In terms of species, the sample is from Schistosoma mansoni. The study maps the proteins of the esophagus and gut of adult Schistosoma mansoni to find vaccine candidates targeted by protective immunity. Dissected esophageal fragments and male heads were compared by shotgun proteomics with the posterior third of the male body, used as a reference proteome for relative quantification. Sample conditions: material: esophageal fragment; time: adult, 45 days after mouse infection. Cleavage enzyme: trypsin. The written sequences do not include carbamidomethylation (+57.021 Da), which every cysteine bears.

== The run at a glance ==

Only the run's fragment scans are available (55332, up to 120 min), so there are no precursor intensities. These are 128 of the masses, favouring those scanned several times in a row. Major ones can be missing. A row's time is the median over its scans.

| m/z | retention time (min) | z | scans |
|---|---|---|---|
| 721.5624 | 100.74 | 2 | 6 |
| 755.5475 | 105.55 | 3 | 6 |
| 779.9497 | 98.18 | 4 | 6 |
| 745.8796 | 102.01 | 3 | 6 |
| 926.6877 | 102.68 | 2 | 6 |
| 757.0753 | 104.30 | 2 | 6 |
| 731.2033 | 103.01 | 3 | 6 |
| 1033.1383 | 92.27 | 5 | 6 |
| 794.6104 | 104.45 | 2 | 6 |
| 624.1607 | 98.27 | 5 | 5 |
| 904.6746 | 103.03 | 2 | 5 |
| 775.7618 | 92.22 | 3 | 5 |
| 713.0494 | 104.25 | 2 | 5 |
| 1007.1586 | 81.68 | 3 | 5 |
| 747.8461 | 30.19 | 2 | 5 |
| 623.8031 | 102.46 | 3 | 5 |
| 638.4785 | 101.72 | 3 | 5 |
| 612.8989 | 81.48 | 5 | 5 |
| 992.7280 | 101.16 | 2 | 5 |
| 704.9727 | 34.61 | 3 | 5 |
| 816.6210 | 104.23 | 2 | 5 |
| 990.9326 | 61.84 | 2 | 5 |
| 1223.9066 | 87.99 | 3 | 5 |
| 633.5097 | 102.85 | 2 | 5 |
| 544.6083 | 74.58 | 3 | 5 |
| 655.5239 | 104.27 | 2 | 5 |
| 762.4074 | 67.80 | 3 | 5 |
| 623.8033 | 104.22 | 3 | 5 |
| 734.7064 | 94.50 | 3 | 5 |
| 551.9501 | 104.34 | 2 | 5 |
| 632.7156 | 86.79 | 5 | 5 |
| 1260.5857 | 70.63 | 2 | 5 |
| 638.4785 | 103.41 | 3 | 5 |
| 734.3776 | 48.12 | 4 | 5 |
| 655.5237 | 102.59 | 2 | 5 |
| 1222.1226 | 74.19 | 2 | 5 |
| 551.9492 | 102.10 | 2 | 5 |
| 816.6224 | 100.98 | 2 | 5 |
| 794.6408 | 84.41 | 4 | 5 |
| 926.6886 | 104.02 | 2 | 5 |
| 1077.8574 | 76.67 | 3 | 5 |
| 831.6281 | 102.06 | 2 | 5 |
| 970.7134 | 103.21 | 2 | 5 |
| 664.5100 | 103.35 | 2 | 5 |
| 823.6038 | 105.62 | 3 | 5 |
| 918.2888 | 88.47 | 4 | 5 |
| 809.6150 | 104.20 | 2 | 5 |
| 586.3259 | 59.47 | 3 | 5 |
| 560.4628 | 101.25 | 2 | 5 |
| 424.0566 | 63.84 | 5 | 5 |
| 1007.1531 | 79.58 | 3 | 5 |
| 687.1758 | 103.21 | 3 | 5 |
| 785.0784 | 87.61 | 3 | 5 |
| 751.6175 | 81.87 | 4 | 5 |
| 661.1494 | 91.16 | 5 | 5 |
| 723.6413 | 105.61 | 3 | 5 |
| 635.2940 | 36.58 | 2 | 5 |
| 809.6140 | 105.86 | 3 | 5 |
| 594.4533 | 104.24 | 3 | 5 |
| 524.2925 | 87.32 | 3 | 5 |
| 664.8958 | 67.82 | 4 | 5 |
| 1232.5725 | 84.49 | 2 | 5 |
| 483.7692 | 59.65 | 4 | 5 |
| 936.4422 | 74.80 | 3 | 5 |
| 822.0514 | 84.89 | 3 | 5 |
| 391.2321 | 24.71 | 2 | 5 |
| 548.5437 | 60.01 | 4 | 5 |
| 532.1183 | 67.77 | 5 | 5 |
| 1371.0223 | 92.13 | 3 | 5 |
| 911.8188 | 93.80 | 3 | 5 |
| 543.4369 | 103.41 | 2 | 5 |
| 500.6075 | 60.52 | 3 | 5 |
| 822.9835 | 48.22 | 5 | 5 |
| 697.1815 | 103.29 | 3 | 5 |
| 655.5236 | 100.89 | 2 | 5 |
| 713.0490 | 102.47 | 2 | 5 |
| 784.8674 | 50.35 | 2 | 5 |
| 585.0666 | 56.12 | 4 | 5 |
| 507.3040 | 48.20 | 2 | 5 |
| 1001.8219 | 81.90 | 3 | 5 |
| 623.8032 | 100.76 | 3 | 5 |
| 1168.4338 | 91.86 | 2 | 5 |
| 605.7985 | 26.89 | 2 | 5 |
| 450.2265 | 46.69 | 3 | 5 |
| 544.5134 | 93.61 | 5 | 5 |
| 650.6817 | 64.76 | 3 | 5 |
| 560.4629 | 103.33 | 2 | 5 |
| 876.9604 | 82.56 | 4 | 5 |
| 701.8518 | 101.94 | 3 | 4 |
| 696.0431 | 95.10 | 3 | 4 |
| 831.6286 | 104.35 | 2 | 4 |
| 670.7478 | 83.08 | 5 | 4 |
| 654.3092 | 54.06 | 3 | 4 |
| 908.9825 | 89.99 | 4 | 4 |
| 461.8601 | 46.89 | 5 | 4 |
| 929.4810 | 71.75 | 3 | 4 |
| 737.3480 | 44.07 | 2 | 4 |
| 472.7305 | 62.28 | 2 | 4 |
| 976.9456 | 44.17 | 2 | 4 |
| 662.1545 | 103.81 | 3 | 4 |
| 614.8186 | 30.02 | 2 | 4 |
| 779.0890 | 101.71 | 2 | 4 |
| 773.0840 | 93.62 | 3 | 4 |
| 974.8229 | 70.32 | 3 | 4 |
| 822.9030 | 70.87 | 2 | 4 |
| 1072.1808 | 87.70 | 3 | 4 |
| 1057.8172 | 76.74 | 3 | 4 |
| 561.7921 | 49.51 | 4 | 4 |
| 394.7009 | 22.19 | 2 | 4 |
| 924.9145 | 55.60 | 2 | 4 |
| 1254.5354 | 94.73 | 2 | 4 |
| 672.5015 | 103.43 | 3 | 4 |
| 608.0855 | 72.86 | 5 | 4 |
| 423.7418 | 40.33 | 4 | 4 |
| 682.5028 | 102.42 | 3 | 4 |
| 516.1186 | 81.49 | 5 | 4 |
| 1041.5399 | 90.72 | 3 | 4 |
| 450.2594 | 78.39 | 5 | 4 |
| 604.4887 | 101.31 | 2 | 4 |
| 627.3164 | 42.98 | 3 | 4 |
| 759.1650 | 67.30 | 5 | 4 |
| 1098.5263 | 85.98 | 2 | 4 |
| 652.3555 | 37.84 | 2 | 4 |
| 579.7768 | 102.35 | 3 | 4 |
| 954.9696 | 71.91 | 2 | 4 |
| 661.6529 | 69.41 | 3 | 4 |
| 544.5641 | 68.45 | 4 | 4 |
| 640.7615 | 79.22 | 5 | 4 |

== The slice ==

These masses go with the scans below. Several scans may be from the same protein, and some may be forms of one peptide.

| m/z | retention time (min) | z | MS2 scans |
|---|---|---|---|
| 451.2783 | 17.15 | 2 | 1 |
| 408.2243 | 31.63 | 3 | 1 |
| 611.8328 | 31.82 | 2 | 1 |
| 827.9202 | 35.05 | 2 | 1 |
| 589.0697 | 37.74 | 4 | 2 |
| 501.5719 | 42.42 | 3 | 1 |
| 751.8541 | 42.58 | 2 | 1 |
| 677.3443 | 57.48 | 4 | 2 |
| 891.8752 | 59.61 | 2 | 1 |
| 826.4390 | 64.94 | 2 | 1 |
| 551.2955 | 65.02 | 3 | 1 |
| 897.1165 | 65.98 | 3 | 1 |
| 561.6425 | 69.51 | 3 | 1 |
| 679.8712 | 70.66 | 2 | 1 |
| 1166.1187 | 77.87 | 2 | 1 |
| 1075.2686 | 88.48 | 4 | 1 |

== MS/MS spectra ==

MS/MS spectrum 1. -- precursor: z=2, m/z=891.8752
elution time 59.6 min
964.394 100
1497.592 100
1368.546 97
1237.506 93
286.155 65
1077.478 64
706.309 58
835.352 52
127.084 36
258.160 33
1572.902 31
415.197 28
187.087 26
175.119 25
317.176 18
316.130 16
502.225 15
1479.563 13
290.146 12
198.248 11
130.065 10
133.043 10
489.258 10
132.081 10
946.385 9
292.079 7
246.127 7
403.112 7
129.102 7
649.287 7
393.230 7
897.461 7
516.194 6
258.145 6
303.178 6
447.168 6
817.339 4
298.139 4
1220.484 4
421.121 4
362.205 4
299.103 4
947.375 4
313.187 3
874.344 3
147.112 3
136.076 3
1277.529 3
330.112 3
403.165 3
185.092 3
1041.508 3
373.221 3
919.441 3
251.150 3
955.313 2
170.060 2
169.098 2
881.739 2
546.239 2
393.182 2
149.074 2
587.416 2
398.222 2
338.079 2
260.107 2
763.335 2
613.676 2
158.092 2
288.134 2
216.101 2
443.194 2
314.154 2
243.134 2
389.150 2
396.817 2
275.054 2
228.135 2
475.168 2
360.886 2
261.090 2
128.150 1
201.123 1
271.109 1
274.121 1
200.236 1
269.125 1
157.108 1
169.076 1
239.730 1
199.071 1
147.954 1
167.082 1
Rank 1: VWEMCIEEGCWQR
Match probability: 99%
Close rivals: none in contention
Source protein: Family C2 unassigned peptidase (C02 family) (A0A3Q0KJ03)
Ions assigned: 964.39 -> y7; 1497.59 -> y11; 1368.55 -> y10; 1237.51 -> y9; 286.16 -> b2; 1077.48 -> y8; 706.31 -> y5; 835.35 -> y6; 258.16 -> a2; 415.20 -> b3; 175.12 -> y1; 316.13 -> internal WE; 133.04 -> imm C(cam); 489.26 -> y3; 946.39 -> y7-H2O; 292.08 -> internal MC; 246.13 -> internal CI-CO; 403.11 -> internal EMC-H2O; 649.29 -> y4; 303.18 -> y2; 447.17 -> internal WEM; 817.34 -> y6-H2O; 1220.48 -> y9-NH3; 421.12 -> internal EMC; 947.38 -> y7-NH3; 403.17 -> internal CIE; 546.24 -> b4; 158.09 -> y1-NH3; 288.13 -> internal WE-CO; 243.13 -> internal IE; 261.09 -> internal EM; 274.12 -> internal CI; 157.11 -> y1-H2O

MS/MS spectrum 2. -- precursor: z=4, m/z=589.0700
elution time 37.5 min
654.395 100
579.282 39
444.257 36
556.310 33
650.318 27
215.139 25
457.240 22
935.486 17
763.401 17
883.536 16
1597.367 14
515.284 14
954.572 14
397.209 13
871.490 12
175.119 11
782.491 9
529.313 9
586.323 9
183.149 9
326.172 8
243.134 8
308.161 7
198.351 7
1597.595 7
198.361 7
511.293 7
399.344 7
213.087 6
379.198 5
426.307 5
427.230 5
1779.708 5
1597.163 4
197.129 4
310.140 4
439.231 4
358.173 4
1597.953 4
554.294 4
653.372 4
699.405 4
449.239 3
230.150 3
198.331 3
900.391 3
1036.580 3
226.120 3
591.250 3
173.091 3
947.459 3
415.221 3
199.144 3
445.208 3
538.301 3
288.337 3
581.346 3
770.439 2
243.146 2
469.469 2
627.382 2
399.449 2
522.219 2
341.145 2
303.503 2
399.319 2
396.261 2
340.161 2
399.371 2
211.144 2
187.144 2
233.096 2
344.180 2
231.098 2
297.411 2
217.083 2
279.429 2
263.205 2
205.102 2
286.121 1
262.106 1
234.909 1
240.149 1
Rank 1: DNKVVVPPDYGNTATKPIPATR
Match probability: 90%
Close rivals: none in contention
Source protein: Family C2 unassigned peptidase (C02 family) (A0A3Q0KJ03)
Ions assigned: 654.40 -> y6; 444.26 -> y4; 556.31 -> b5; 457.24 -> b4; 883.54 -> y8; 954.57 -> y9; 175.12 -> y1; 782.49 -> y7; 426.31 -> internal KVVV; 427.23 -> y4-NH3; 310.14 -> internal PPD; 439.23 -> b4-H2O; 358.17 -> b3; 538.30 -> b5-H2O; 341.15 -> b3-NH3; 340.16 -> b3-H2O

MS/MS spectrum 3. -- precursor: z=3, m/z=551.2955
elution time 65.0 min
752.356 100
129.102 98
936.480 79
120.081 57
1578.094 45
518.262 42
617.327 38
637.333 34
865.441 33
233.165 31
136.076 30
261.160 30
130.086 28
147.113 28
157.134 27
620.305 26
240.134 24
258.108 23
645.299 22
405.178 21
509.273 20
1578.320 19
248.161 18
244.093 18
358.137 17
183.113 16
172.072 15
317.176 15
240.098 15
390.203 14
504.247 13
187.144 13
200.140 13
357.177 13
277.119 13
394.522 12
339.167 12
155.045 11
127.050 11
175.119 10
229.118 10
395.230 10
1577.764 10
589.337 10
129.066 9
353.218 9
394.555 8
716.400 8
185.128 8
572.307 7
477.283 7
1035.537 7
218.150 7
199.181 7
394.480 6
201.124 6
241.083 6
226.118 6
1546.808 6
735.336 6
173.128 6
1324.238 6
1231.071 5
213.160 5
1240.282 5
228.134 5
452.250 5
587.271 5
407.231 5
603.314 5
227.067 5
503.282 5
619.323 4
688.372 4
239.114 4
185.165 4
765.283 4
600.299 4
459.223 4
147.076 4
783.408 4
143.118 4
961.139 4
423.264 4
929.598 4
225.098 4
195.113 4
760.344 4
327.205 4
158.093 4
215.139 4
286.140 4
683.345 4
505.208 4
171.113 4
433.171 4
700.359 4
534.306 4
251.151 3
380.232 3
Rank 1: LFEQVVAIDQNFTK
Match probability: 99%
Close rivals: none in contention
Source protein: Family C2 unassigned peptidase (C02 family) (A0A3Q0KJ03)
Ions assigned: 752.36 -> y6; 129.10 -> y1-H2O; 936.48 -> y8; 120.08 -> imm F; 518.26 -> b4; 617.33 -> b5; 637.33 -> y5; 865.44 -> y7; 233.17 -> a2; 261.16 -> b2; 130.09 -> y1-NH3; 147.11 -> y1; 157.13 -> internal AI-CO; 620.31 -> y5-NH3; 258.11 -> internal EQ; 405.18 -> internal FEQ; 509.27 -> y4; 248.16 -> y2; 244.09 -> internal DQ; 358.14 -> internal DQN; 240.10 -> internal EQ-H2O; 390.20 -> b3; 504.25 -> internal FEQV; 200.14 -> internal QV-CO; 357.18 -> internal EQV; 277.12 -> internal FE; 339.17 -> internal EQV-H2O; 229.12 -> internal ID; 395.23 -> y3; 589.34 -> a5; 716.40 -> b6; 185.13 -> internal AI; 201.12 -> internal ID-CO; 735.34 -> y6-NH3; 228.13 -> internal QV; 619.32 -> y5-H2O; 600.30 -> b5-NH3; 143.12 -> internal VA-CO; 327.21 -> internal QVV; 505.21 -> internal DQNF; 171.11 -> internal VA

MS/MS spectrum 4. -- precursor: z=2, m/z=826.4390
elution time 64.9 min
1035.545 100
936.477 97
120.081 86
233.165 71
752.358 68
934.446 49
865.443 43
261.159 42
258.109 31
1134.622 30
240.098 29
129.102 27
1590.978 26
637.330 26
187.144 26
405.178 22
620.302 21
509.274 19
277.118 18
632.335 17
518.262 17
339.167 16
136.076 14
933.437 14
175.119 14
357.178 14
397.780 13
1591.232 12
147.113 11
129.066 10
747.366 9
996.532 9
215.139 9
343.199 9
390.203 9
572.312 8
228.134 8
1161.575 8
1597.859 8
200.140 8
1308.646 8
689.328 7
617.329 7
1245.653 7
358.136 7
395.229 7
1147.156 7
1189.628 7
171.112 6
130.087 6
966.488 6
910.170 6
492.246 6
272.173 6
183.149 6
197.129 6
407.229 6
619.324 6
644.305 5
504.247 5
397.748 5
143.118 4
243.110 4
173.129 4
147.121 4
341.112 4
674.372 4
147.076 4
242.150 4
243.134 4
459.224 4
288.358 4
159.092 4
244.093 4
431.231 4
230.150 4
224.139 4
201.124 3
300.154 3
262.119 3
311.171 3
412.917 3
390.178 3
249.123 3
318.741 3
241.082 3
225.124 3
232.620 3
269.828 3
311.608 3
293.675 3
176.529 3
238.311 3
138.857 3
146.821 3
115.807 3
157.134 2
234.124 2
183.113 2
Same neutral mass as scan 3, at another charge and at about the same time. Recurring here: scan 3's b5, y1, y3, y4, y5, y6, y7 and y8.
Rank 1: LFEQVVAIDQNFTK
Match probability: 99%
Close rivals: none in contention
Source protein: Family C2 unassigned peptidase (C02 family) (A0A3Q0KJ03)
Ions assigned: 1035.55 -> y9; 936.48 -> y8; 120.08 -> imm F; 233.17 -> a2; 752.36 -> y6; 865.44 -> y7; 261.16 -> b2; 258.11 -> internal EQ; 1134.62 -> y10; 240.10 -> internal EQ-H2O; 129.10 -> y1-H2O; 637.33 -> y5; 405.18 -> internal FEQ; 620.30 -> y5-NH3; 509.27 -> y4; 277.12 -> internal FE; 518.26 -> b4; 339.17 -> internal EQV-H2O; 357.18 -> internal EQV; 147.11 -> y1; 390.20 -> b3; 228.13 -> internal QV; 200.14 -> internal QV-CO; 617.33 -> b5; 1245.65 -> y11-NH3; 358.14 -> internal DQN; 395.23 -> y3; 171.11 -> internal VA; 130.09 -> y1-NH3; 492.25 -> y4-NH3; 619.32 -> y5-H2O; 504.25 -> internal FEQV; 143.12 -> internal VA-CO; 243.11 -> internal QN; 244.09 -> internal DQ; 230.15 -> y2-H2O; 300.15 -> internal AID; 262.12 -> internal NF; 390.18 -> internal QNF; 249.12 -> internal FT; 234.12 -> internal NF-CO

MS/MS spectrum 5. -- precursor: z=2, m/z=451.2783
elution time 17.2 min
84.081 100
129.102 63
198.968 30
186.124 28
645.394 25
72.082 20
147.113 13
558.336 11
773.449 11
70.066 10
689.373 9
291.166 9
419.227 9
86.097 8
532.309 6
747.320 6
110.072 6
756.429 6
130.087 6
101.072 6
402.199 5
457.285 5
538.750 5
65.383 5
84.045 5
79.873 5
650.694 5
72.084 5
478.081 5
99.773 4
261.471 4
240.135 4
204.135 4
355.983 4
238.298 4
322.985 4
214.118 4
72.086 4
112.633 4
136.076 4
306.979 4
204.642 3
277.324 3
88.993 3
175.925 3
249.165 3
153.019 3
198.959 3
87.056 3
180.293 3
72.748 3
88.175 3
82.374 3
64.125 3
Rank 1: KQLLQSGK
Match probability: 99%
Close rivals: none in contention
Source protein: Family C2 unassigned peptidase (C02 family) (A0A3Q0KJ03)
Ions assigned: 84.08 -> imm K-NH3; 129.10 -> y1-H2O; 186.12 -> y2-H2O; 645.39 -> y6; 147.11 -> y1; 773.45 -> y7; 291.17 -> y3; 419.23 -> y4; 86.10 -> imm L/I; 532.31 -> y5; 756.43 -> y7-NH3; 130.09 -> y1-NH3; 101.07 -> imm Q; 402.20 -> y4-NH3; 84.05 -> imm Q-NH3; 240.14 -> b2-NH3; 204.14 -> y2

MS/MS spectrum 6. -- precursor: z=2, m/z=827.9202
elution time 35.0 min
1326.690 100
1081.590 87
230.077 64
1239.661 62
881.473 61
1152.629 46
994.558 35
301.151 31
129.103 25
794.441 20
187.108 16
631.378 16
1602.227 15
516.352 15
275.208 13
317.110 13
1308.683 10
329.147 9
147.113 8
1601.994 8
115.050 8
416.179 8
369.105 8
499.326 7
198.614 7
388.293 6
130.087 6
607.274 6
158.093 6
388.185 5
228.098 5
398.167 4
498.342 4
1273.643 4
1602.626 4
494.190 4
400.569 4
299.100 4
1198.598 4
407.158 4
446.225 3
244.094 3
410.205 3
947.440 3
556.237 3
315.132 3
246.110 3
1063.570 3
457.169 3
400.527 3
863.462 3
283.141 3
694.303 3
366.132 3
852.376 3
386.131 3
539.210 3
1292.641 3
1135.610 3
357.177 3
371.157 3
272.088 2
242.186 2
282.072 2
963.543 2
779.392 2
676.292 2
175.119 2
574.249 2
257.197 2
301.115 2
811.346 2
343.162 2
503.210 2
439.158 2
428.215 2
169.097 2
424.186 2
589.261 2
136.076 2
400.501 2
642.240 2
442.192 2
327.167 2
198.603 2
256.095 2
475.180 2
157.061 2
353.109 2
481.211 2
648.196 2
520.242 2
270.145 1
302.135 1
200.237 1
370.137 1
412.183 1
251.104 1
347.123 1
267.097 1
Rank 1: GGDVSSASLSYDQLKK
Match probability: 99%
Close rivals: none in contention
Source protein: Family C2 unassigned peptidase (C02 family) (A0A3Q0KJ03)
Ions assigned: 1326.69 -> y12; 1081.59 -> y9; 230.08 -> b3; 1239.66 -> y11; 881.47 -> y7; 1152.63 -> y10; 994.56 -> y8; 301.15 -> a4; 129.10 -> y1-H2O; 794.44 -> y6; 187.11 -> internal VS; 631.38 -> y5; 516.35 -> y4; 275.21 -> y2; 1308.68 -> y12-H2O; 329.15 -> b4; 147.11 -> y1; 115.05 -> b2; 416.18 -> b5; 499.33 -> y4-NH3; 388.29 -> y3; 130.09 -> y1-NH3; 388.19 -> a5; 228.10 -> internal SSA-H2O; 398.17 -> b5-H2O; 498.34 -> y4-H2O; 494.19 -> internal SYDQ; 407.16 -> internal YDQ; 244.09 -> internal DQ; 556.24 -> b7-H2O; 246.11 -> internal SSA; 1063.57 -> y9-H2O; 863.46 -> y7-H2O; 366.13 -> internal SYD; 1135.61 -> y10-NH3; 357.18 -> internal DQL; 242.19 -> internal LK; 574.25 -> b7; 257.20 -> y2-H2O; 503.21 -> b6; 169.10 -> internal VS-H2O; 136.08 -> imm Y; 520.24 -> internal YDQL; 302.14 -> internal DVS; 251.10 -> internal SY

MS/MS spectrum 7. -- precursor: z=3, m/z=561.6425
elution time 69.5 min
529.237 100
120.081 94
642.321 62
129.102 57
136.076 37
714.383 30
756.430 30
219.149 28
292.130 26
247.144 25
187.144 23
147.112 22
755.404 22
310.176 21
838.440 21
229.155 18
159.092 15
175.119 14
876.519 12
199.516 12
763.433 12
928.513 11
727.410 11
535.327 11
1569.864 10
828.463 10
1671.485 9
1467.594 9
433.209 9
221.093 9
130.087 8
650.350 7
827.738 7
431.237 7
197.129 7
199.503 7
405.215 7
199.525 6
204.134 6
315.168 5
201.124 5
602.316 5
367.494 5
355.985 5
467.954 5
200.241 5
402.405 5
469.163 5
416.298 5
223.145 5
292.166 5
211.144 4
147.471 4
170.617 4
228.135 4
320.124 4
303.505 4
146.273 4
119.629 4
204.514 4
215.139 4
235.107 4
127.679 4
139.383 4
Rank 1: REGADLLTIGYAIYK
Match probability: 90%
Close rivals: none in contention
Source protein: Family C2 unassigned peptidase (C02 family) (A0A3Q0KJ03)
Ions assigned: 529.24 -> b5; 642.32 -> b6; 129.10 -> y1-H2O; 136.08 -> imm Y; 714.38 -> y6; 292.13 -> internal GYA; 147.11 -> y1; 755.40 -> b7; 310.18 -> y2; 838.44 -> b8-H2O; 928.51 -> y8; 727.41 -> a7; 130.09 -> y1-NH3; 405.22 -> internal IGYA; 292.17 -> y2-H2O

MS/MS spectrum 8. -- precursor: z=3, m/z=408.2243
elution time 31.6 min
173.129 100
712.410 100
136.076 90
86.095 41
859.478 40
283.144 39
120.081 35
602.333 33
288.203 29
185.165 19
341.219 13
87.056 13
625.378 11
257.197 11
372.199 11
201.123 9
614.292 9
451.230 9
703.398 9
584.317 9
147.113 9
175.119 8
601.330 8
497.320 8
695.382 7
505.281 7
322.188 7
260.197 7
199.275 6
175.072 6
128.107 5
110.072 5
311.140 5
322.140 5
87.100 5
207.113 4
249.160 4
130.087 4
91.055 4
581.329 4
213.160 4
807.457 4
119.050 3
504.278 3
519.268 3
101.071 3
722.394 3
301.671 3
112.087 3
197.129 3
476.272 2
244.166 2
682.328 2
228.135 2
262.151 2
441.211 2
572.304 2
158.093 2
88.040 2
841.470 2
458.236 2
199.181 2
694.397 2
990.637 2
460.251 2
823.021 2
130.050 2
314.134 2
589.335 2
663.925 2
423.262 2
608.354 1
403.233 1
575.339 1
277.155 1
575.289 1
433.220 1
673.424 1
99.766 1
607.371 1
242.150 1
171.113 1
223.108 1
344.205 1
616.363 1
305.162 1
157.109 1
Rank 1: SLYFSQRPPK
Match probability: 99%
Close rivals: none in contention
Source protein: Family C2 unassigned peptidase (C02 family) (A0A3Q0KJ03)
Ions assigned: 173.13 -> a2; 712.41 -> y6; 136.08 -> imm Y; 86.10 -> imm L/I; 859.48 -> y7; 283.14 -> internal YF-CO; 120.08 -> imm F; 341.22 -> y3; 625.38 -> y5; 372.20 -> internal SQR; 201.12 -> b2; 147.11 -> y1; 497.32 -> y4; 695.38 -> y6-NH3; 311.14 -> internal YF; 249.16 -> y4^2+; 130.09 -> y1-NH3; 519.27 -> internal FSQR; 101.07 -> imm Q; 112.09 -> imm R-NH3; 244.17 -> y2; 841.47 -> y7-H2O; 694.40 -> y6-H2O; 608.35 -> y5-NH3; 277.16 -> internal LY; 171.11 -> y3^2+

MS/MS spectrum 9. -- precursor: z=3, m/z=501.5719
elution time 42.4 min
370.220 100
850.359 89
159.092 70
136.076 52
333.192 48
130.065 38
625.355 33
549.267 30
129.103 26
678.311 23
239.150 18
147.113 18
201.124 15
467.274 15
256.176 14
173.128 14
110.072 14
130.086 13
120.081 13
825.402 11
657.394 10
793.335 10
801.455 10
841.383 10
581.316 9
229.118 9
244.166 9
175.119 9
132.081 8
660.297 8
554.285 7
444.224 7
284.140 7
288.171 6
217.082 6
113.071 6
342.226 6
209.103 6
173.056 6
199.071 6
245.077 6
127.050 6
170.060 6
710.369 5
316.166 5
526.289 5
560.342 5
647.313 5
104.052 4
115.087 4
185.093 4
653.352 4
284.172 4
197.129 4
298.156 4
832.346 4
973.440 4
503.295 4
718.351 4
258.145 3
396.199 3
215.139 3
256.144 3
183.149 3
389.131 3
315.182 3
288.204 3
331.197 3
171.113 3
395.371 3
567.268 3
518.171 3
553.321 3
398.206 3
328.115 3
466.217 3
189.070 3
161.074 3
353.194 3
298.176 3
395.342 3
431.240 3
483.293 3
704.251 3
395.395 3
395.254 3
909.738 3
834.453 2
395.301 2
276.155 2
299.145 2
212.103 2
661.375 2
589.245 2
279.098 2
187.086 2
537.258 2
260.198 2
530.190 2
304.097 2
Rank 1: VRNPWGDESEWK
Match probability: 99%
Close rivals: none in contention
Source protein: Family C2 unassigned peptidase (C02 family) (A0A3Q0KJ03)
Ions assigned: 370.22 -> b3; 850.36 -> y7; 159.09 -> imm W; 333.19 -> y2; 625.36 -> a5; 549.27 -> y4; 129.10 -> y1-H2O; 678.31 -> y5; 239.15 -> b2-NH3; 147.11 -> y1; 467.27 -> b4; 256.18 -> b2; 130.09 -> y1-NH3; 120.08 -> b2-NH3^2+; 825.40 -> b7; 793.34 -> y6; 660.30 -> y5-H2O; 554.29 -> internal RNPW; 444.22 -> y3-H2O; 284.14 -> internal PW; 217.08 -> internal ES; 342.23 -> a3; 173.06 -> internal GD; 199.07 -> internal ES-H2O; 245.08 -> internal DE; 710.37 -> b6; 316.17 -> y2-NH3; 653.35 -> b5; 832.35 -> y7-H2O; 256.14 -> internal PW-CO; 389.13 -> internal GDES; 315.18 -> y2-H2O; 353.19 -> b3-NH3; 212.10 -> internal NP

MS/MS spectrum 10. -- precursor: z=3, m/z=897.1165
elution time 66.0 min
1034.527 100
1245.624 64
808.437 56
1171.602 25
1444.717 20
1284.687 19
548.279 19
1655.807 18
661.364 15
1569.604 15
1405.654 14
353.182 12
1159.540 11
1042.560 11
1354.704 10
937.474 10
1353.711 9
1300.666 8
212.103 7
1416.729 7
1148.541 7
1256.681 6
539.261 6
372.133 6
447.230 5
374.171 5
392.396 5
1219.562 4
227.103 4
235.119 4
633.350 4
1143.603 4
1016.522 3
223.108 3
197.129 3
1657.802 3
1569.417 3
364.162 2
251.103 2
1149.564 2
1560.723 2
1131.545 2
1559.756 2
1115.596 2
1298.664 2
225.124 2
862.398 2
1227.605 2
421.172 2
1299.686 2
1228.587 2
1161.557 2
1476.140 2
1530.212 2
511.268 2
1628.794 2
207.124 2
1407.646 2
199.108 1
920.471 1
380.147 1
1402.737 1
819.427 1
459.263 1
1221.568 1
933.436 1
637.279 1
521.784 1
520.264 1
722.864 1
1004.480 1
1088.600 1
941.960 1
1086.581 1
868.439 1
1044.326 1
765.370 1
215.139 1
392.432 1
Rank 1: [-17.0265]-QIQWLRPHEICPNPEFITGGASR
Match probability: 99%
Close rivals: none in contention
Source protein: Family C2 unassigned peptidase (C02 family) (A0A3Q0KJ03)
Ions assigned: 1034.53 -> y10; 1245.62 -> y12; 1171.60 -> b9; 1444.72 -> b11; 1284.69 -> b10; 548.28 -> y6; 1655.81 -> b13; 661.36 -> y7; 1405.65 -> y13; 353.18 -> b3; 1042.56 -> b8; 937.47 -> y9; 212.10 -> internal PN; 1416.73 -> a11; 539.26 -> b4; 372.13 -> internal CPN; 447.23 -> y5; 374.17 -> internal PEF; 227.10 -> internal PE; 235.12 -> internal PH; 1143.60 -> a9; 1016.52 -> y10-H2O; 197.13 -> a2; 364.16 -> internal PHE; 1131.55 -> y11-NH3; 225.12 -> b2; 1227.61 -> y12-H2O; 1228.59 -> y12-NH3; 511.27 -> a4; 207.12 -> internal PH-CO; 199.11 -> internal PE-CO; 637.28 -> internal PHEIC; 521.78 -> b8^2+; 520.26 -> internal RPHE; 722.86 -> b11^2+; 215.14 -> internal IT

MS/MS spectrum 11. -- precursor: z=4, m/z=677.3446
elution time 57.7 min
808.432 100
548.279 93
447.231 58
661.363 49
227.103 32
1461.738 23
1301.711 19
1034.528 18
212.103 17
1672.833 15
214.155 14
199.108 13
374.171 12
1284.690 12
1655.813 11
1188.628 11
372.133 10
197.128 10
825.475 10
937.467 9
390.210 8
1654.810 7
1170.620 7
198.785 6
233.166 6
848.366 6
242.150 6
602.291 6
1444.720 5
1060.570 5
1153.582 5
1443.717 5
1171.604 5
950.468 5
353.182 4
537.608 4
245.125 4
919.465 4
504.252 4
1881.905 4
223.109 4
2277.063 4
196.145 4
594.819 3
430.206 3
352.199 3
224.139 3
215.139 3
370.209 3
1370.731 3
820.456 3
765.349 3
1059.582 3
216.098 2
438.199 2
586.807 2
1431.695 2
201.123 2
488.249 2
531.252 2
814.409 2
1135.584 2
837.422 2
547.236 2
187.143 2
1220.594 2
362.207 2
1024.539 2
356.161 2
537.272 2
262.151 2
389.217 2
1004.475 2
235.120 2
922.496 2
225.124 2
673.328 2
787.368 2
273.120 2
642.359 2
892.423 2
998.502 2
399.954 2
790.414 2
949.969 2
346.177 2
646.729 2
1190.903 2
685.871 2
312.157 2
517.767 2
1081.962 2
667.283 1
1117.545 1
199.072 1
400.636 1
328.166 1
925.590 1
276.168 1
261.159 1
Compared with scan 10, the neutral mass is about 17.02 Da heavier. The peaks in common include scan 10's y5, y6, y7, y9 and y10. Shifted by that mass: that scan's b2 to 242.15, b3 to 370.21, b8 to 1059.58, b9 to 1188.63, b10 to 1301.71.
Rank 1: QIQWLRPHEICPNPEFITGGASR
Match probability: 99%
Close rivals: none in contention
Source protein: Family C2 unassigned peptidase (C02 family) (A0A3Q0KJ03)
Ions assigned: 808.43 -> y8; 548.28 -> y6; 447.23 -> y5; 661.36 -> y7; 227.10 -> internal PE; 1461.74 -> b11; 1301.71 -> b10; 1034.53 -> y10; 212.10 -> internal PN; 1672.83 -> b13; 214.16 -> a2; 199.11 -> internal PE-CO; 374.17 -> internal PEF; 1284.69 -> b10-NH3; 1655.81 -> b13-NH3; 1188.63 -> b9; 372.13 -> internal CPN; 197.13 -> internal IT-H2O; 825.48 -> b6; 937.47 -> y9; 390.21 -> y4; 1170.62 -> b9-H2O; 233.17 -> internal FI-CO; 242.15 -> b2; 1444.72 -> b11-NH3; 1171.60 -> b9-NH3; 353.18 -> b3-NH3; 245.13 -> y2-NH3; 919.47 -> y9-H2O; 1881.91 -> y17; 594.82 -> b9^2+; 430.21 -> y5-NH3; 352.20 -> b3-H2O; 224.14 -> b2-H2O; 215.14 -> internal IT; 370.21 -> b3; 1059.58 -> b8; 216.10 -> internal TGG; 438.20 -> internal PNPE; 531.25 -> y6-NH3; 187.14 -> internal IT-CO; 362.21 -> internal FIT; 356.16 -> internal PEF-H2O; 262.15 -> y2; 235.12 -> internal PH; 225.12 -> b2-NH3; 273.12 -> internal GGAS; 642.36 -> b10-H2O^2+; 790.41 -> y8-H2O; 949.97 -> b15^2+; 517.77 -> y10^2+; 261.16 -> internal FI

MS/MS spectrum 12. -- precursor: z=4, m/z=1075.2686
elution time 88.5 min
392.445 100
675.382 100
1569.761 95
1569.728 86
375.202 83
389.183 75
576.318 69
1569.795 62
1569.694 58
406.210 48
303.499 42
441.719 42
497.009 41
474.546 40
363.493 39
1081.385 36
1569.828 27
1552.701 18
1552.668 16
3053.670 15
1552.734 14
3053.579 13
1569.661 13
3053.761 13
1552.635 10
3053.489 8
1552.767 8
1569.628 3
Rank 1: NFLDTFWINPQYVVTVEDPDEDDDENKGTLIVGLMQK
Match probability: 60%
Close rivals: another sequence or form, probability 40%
Source protein: Family C2 unassigned peptidase (C02 family) (A0A3Q0KJ03), if the peptide is right
Ions assigned: 675.38 -> y6; 375.20 -> b3; 389.18 -> y3-NH3; 576.32 -> y5; 406.21 -> y3

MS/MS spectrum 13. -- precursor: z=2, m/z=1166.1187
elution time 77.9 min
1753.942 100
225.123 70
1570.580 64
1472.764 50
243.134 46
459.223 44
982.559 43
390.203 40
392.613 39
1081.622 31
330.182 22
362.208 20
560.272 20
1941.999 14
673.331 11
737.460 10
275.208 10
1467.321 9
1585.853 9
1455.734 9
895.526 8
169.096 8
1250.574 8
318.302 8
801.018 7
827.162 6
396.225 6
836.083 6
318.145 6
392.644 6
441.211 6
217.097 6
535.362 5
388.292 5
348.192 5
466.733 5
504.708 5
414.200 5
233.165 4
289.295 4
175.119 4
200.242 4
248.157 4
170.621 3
Rank 1: [+42.0106]-SLFSTPALNNYVSSATTFIKK
Match probability: 99%
Close rivals: none in contention
Source protein: Family C2 unassigned peptidase (C02 family) (A0A3Q0KJ03)
Ions assigned: 1753.94 -> y16; 225.12 -> b2-H2O; 1472.76 -> y13; 243.13 -> b2; 459.22 -> b4-H2O; 982.56 -> y9; 390.20 -> b3; 1081.62 -> y10; 330.18 -> internal LFS-H2O; 362.21 -> a3; 560.27 -> b5-H2O; 673.33 -> internal PALNNY; 737.46 -> y6; 275.21 -> y2; 1585.85 -> y14; 1455.73 -> y13-NH3; 895.53 -> y8; 169.10 -> internal PA; 396.23 -> internal PALN; 535.36 -> y4; 388.29 -> y3; 348.19 -> internal LFS

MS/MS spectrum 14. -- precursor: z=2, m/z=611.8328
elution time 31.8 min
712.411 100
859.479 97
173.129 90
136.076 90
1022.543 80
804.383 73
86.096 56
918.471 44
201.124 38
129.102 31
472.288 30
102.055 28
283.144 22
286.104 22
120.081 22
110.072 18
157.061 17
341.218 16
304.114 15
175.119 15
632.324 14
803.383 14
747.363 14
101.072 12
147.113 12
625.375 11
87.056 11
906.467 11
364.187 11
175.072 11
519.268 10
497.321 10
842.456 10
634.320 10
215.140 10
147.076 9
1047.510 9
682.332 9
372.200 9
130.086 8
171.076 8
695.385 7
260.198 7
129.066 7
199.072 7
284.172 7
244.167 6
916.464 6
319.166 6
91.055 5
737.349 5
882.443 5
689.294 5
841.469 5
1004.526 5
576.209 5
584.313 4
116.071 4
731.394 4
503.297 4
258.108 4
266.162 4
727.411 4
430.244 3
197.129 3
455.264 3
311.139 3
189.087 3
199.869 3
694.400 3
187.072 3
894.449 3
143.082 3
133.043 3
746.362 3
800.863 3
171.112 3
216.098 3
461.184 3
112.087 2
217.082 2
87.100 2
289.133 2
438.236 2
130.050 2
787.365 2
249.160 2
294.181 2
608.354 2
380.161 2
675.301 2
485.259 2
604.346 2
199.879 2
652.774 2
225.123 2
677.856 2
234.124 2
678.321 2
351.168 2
Same neutral mass as scan 8, at another charge and at about the same time. The peaks in common include that scan's b2, y1, y2, y3, y4, y5, y6 and y7.
Rank 1: SLYFSQRPPK
Match probability: 99%
Close rivals: none in contention
Source protein: Family C2 unassigned peptidase (C02 family) (A0A3Q0KJ03)
Ions assigned: 712.41 -> y6; 859.48 -> y7; 173.13 -> a2; 136.08 -> imm Y; 1022.54 -> y8; 86.10 -> imm L/I; 201.12 -> b2; 129.10 -> y1-H2O; 283.14 -> internal YF-CO; 120.08 -> imm F; 341.22 -> y3; 101.07 -> imm Q; 147.11 -> y1; 625.38 -> y5; 364.19 -> b3; 519.27 -> internal FSQR; 497.32 -> y4; 842.46 -> y7-NH3; 372.20 -> internal SQR; 130.09 -> y1-NH3; 695.39 -> y6-NH3; 244.17 -> y2; 882.44 -> b7; 841.47 -> y7-H2O; 1004.53 -> y8-H2O; 430.24 -> y7^2+; 311.14 -> internal YF; 694.40 -> y6-H2O; 216.10 -> internal SQ; 112.09 -> imm R-NH3; 87.10 -> imm L/I iso1; 608.35 -> y5-NH3
Likely also present: SSELGNCPSLR (2+, m/z 610.29): 175.07 -> b2; 175.12 -> y1; 304.11 -> b3; 472.29 -> y4; 632.32 -> y5; 746.36 -> y6; 803.38 -> y7; 916.46 -> y8

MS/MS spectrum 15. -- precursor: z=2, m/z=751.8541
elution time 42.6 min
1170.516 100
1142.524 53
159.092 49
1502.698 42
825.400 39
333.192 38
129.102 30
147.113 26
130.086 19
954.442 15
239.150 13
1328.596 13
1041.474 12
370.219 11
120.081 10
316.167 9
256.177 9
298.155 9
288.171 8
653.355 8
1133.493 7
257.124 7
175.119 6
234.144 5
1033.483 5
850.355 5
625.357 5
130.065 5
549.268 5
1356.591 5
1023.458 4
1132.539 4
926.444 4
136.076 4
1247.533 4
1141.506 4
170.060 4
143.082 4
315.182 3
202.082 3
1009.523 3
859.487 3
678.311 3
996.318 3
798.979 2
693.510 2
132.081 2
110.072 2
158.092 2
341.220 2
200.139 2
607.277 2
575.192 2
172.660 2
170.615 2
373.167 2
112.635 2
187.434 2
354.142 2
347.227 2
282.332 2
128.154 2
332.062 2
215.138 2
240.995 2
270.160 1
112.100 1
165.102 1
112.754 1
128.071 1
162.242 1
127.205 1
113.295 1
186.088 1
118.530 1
The same neutral mass as scan 9, at another charge and at about the same time. The peaks in common include that scan's b3, b5, b7, y1, y2, y4, y5 and y7.
Rank 1: VRNPWGDESEWK
Match probability: 99%
Close rivals: none in contention
Source protein: Family C2 unassigned peptidase (C02 family) (A0A3Q0KJ03)
Ions assigned: 1170.52 -> b10; 1142.52 -> a10; 159.09 -> imm W; 1502.70 -> precursor; 825.40 -> b7; 333.19 -> y2; 129.10 -> y1-H2O; 147.11 -> y1; 130.09 -> y1-NH3; 954.44 -> b8; 239.15 -> b2-NH3; 1328.60 -> a11; 1041.47 -> b9; 370.22 -> b3; 316.17 -> y2-NH3; 256.18 -> b2; 653.36 -> b5; 1133.49 -> y9; 850.36 -> y7; 625.36 -> a5; 549.27 -> y4; 1356.59 -> b11; 1023.46 -> b9-H2O; 926.44 -> a8; 1247.53 -> y10; 315.18 -> y2-H2O; 678.31 -> y5

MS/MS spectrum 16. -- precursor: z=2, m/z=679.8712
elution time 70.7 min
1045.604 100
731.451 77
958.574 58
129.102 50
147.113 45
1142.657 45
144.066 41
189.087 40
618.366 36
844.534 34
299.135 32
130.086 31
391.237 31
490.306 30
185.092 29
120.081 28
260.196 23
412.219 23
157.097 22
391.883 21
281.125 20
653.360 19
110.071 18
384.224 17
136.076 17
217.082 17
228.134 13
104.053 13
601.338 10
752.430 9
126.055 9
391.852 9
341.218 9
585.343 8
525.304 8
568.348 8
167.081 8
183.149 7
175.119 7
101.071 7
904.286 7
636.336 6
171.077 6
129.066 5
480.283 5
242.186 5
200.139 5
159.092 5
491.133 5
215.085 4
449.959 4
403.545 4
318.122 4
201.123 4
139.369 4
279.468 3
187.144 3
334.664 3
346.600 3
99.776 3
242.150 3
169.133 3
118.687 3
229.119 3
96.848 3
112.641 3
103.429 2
Rank 1: DTPSNLLQVMLK
Match probability: 99%
Close rivals: none in contention
Source protein: Family C2 unassigned peptidase (C02 family) (A0A3Q0KJ03)
Ions assigned: 1045.60 -> y9; 731.45 -> y6; 958.57 -> y8; 129.10 -> y1-H2O; 147.11 -> y1; 1142.66 -> y10; 189.09 -> a2; 618.37 -> y5; 844.53 -> y7; 299.14 -> internal PSN; 130.09 -> y1-NH3; 391.24 -> y3; 490.31 -> y4; 185.09 -> internal PS; 260.20 -> y2; 412.22 -> internal PSNL; 157.10 -> internal PS-CO; 281.13 -> internal PSN-H2O; 653.36 -> internal PSNLLQ; 217.08 -> b2; 228.13 -> internal NL; 104.05 -> imm M; 601.34 -> y5-NH3; 341.22 -> internal NLL; 525.30 -> internal PSNLL; 167.08 -> internal PS-H2O; 101.07 -> imm Q; 242.19 -> y2-H2O; 200.14 -> internal NL-CO; 242.15 -> internal LQ

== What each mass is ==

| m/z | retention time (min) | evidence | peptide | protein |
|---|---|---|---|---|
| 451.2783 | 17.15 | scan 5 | KQLLQSGK | Family C2 unassigned peptidase (C02 family) (A0A3Q0KJ03) |
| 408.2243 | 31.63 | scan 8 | SLYFSQRPPK | Family C2 unassigned peptidase (C02 family) (A0A3Q0KJ03) |
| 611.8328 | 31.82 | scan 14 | SLYFSQRPPK | Family C2 unassigned peptidase (C02 family) (A0A3Q0KJ03) |
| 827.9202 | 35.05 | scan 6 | GGDVSSASLSYDQLKK | Family C2 unassigned peptidase (C02 family) (A0A3Q0KJ03) |
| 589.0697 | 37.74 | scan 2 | DNKVVVPPDYGNTATKPIPATR | Family C2 unassigned peptidase (C02 family) (A0A3Q0KJ03) |
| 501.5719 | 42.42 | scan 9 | VRNPWGDESEWK | Family C2 unassigned peptidase (C02 family) (A0A3Q0KJ03) |
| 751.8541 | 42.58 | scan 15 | VRNPWGDESEWK | Family C2 unassigned peptidase (C02 family) (A0A3Q0KJ03) |
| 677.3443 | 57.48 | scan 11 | QIQWLRPHEICPNPEFITGGASR | Family C2 unassigned peptidase (C02 family) (A0A3Q0KJ03) |
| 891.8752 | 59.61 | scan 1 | VWEMCIEEGCWQR | Family C2 unassigned peptidase (C02 family) (A0A3Q0KJ03) |
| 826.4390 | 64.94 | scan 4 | LFEQVVAIDQNFTK | Family C2 unassigned peptidase (C02 family) (A0A3Q0KJ03) |
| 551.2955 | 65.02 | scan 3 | LFEQVVAIDQNFTK | Family C2 unassigned peptidase (C02 family) (A0A3Q0KJ03) |
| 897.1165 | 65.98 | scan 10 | [-17.0265]-QIQWLRPHEICPNPEFITGGASR | Family C2 unassigned peptidase (C02 family) (A0A3Q0KJ03) |
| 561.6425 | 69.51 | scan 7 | REGADLLTIGYAIYK | Family C2 unassigned peptidase (C02 family) (A0A3Q0KJ03) |
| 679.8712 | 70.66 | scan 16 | DTPSNLLQVMLK | Family C2 unassigned peptidase (C02 family) (A0A3Q0KJ03) |
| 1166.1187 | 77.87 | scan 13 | [+42.0106]-SLFSTPALNNYVSSATTFIKK | Family C2 unassigned peptidase (C02 family) (A0A3Q0KJ03) |
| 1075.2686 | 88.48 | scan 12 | NFLDTFWINPQYVVTVEDPDEDDDENKGTLIVGLMQK (uncertain) | Family C2 unassigned peptidase (C02 family) (A0A3Q0KJ03), if the peptide is right |

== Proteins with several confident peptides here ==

- Scans 1, 2, 3, 4, 5, 6, 7, 8, 9, 10, 11, 13, 14, 15 and 16: 11 peptides of Family C2 unassigned peptidase (C02 family) (A0A3Q0KJ03). These scans cover residues 2-22, 76-120, 133-165, 191-204, 291-302, 359-370, 433-445 and 497-511 of its 779 residues. Scan 12 may belong here too.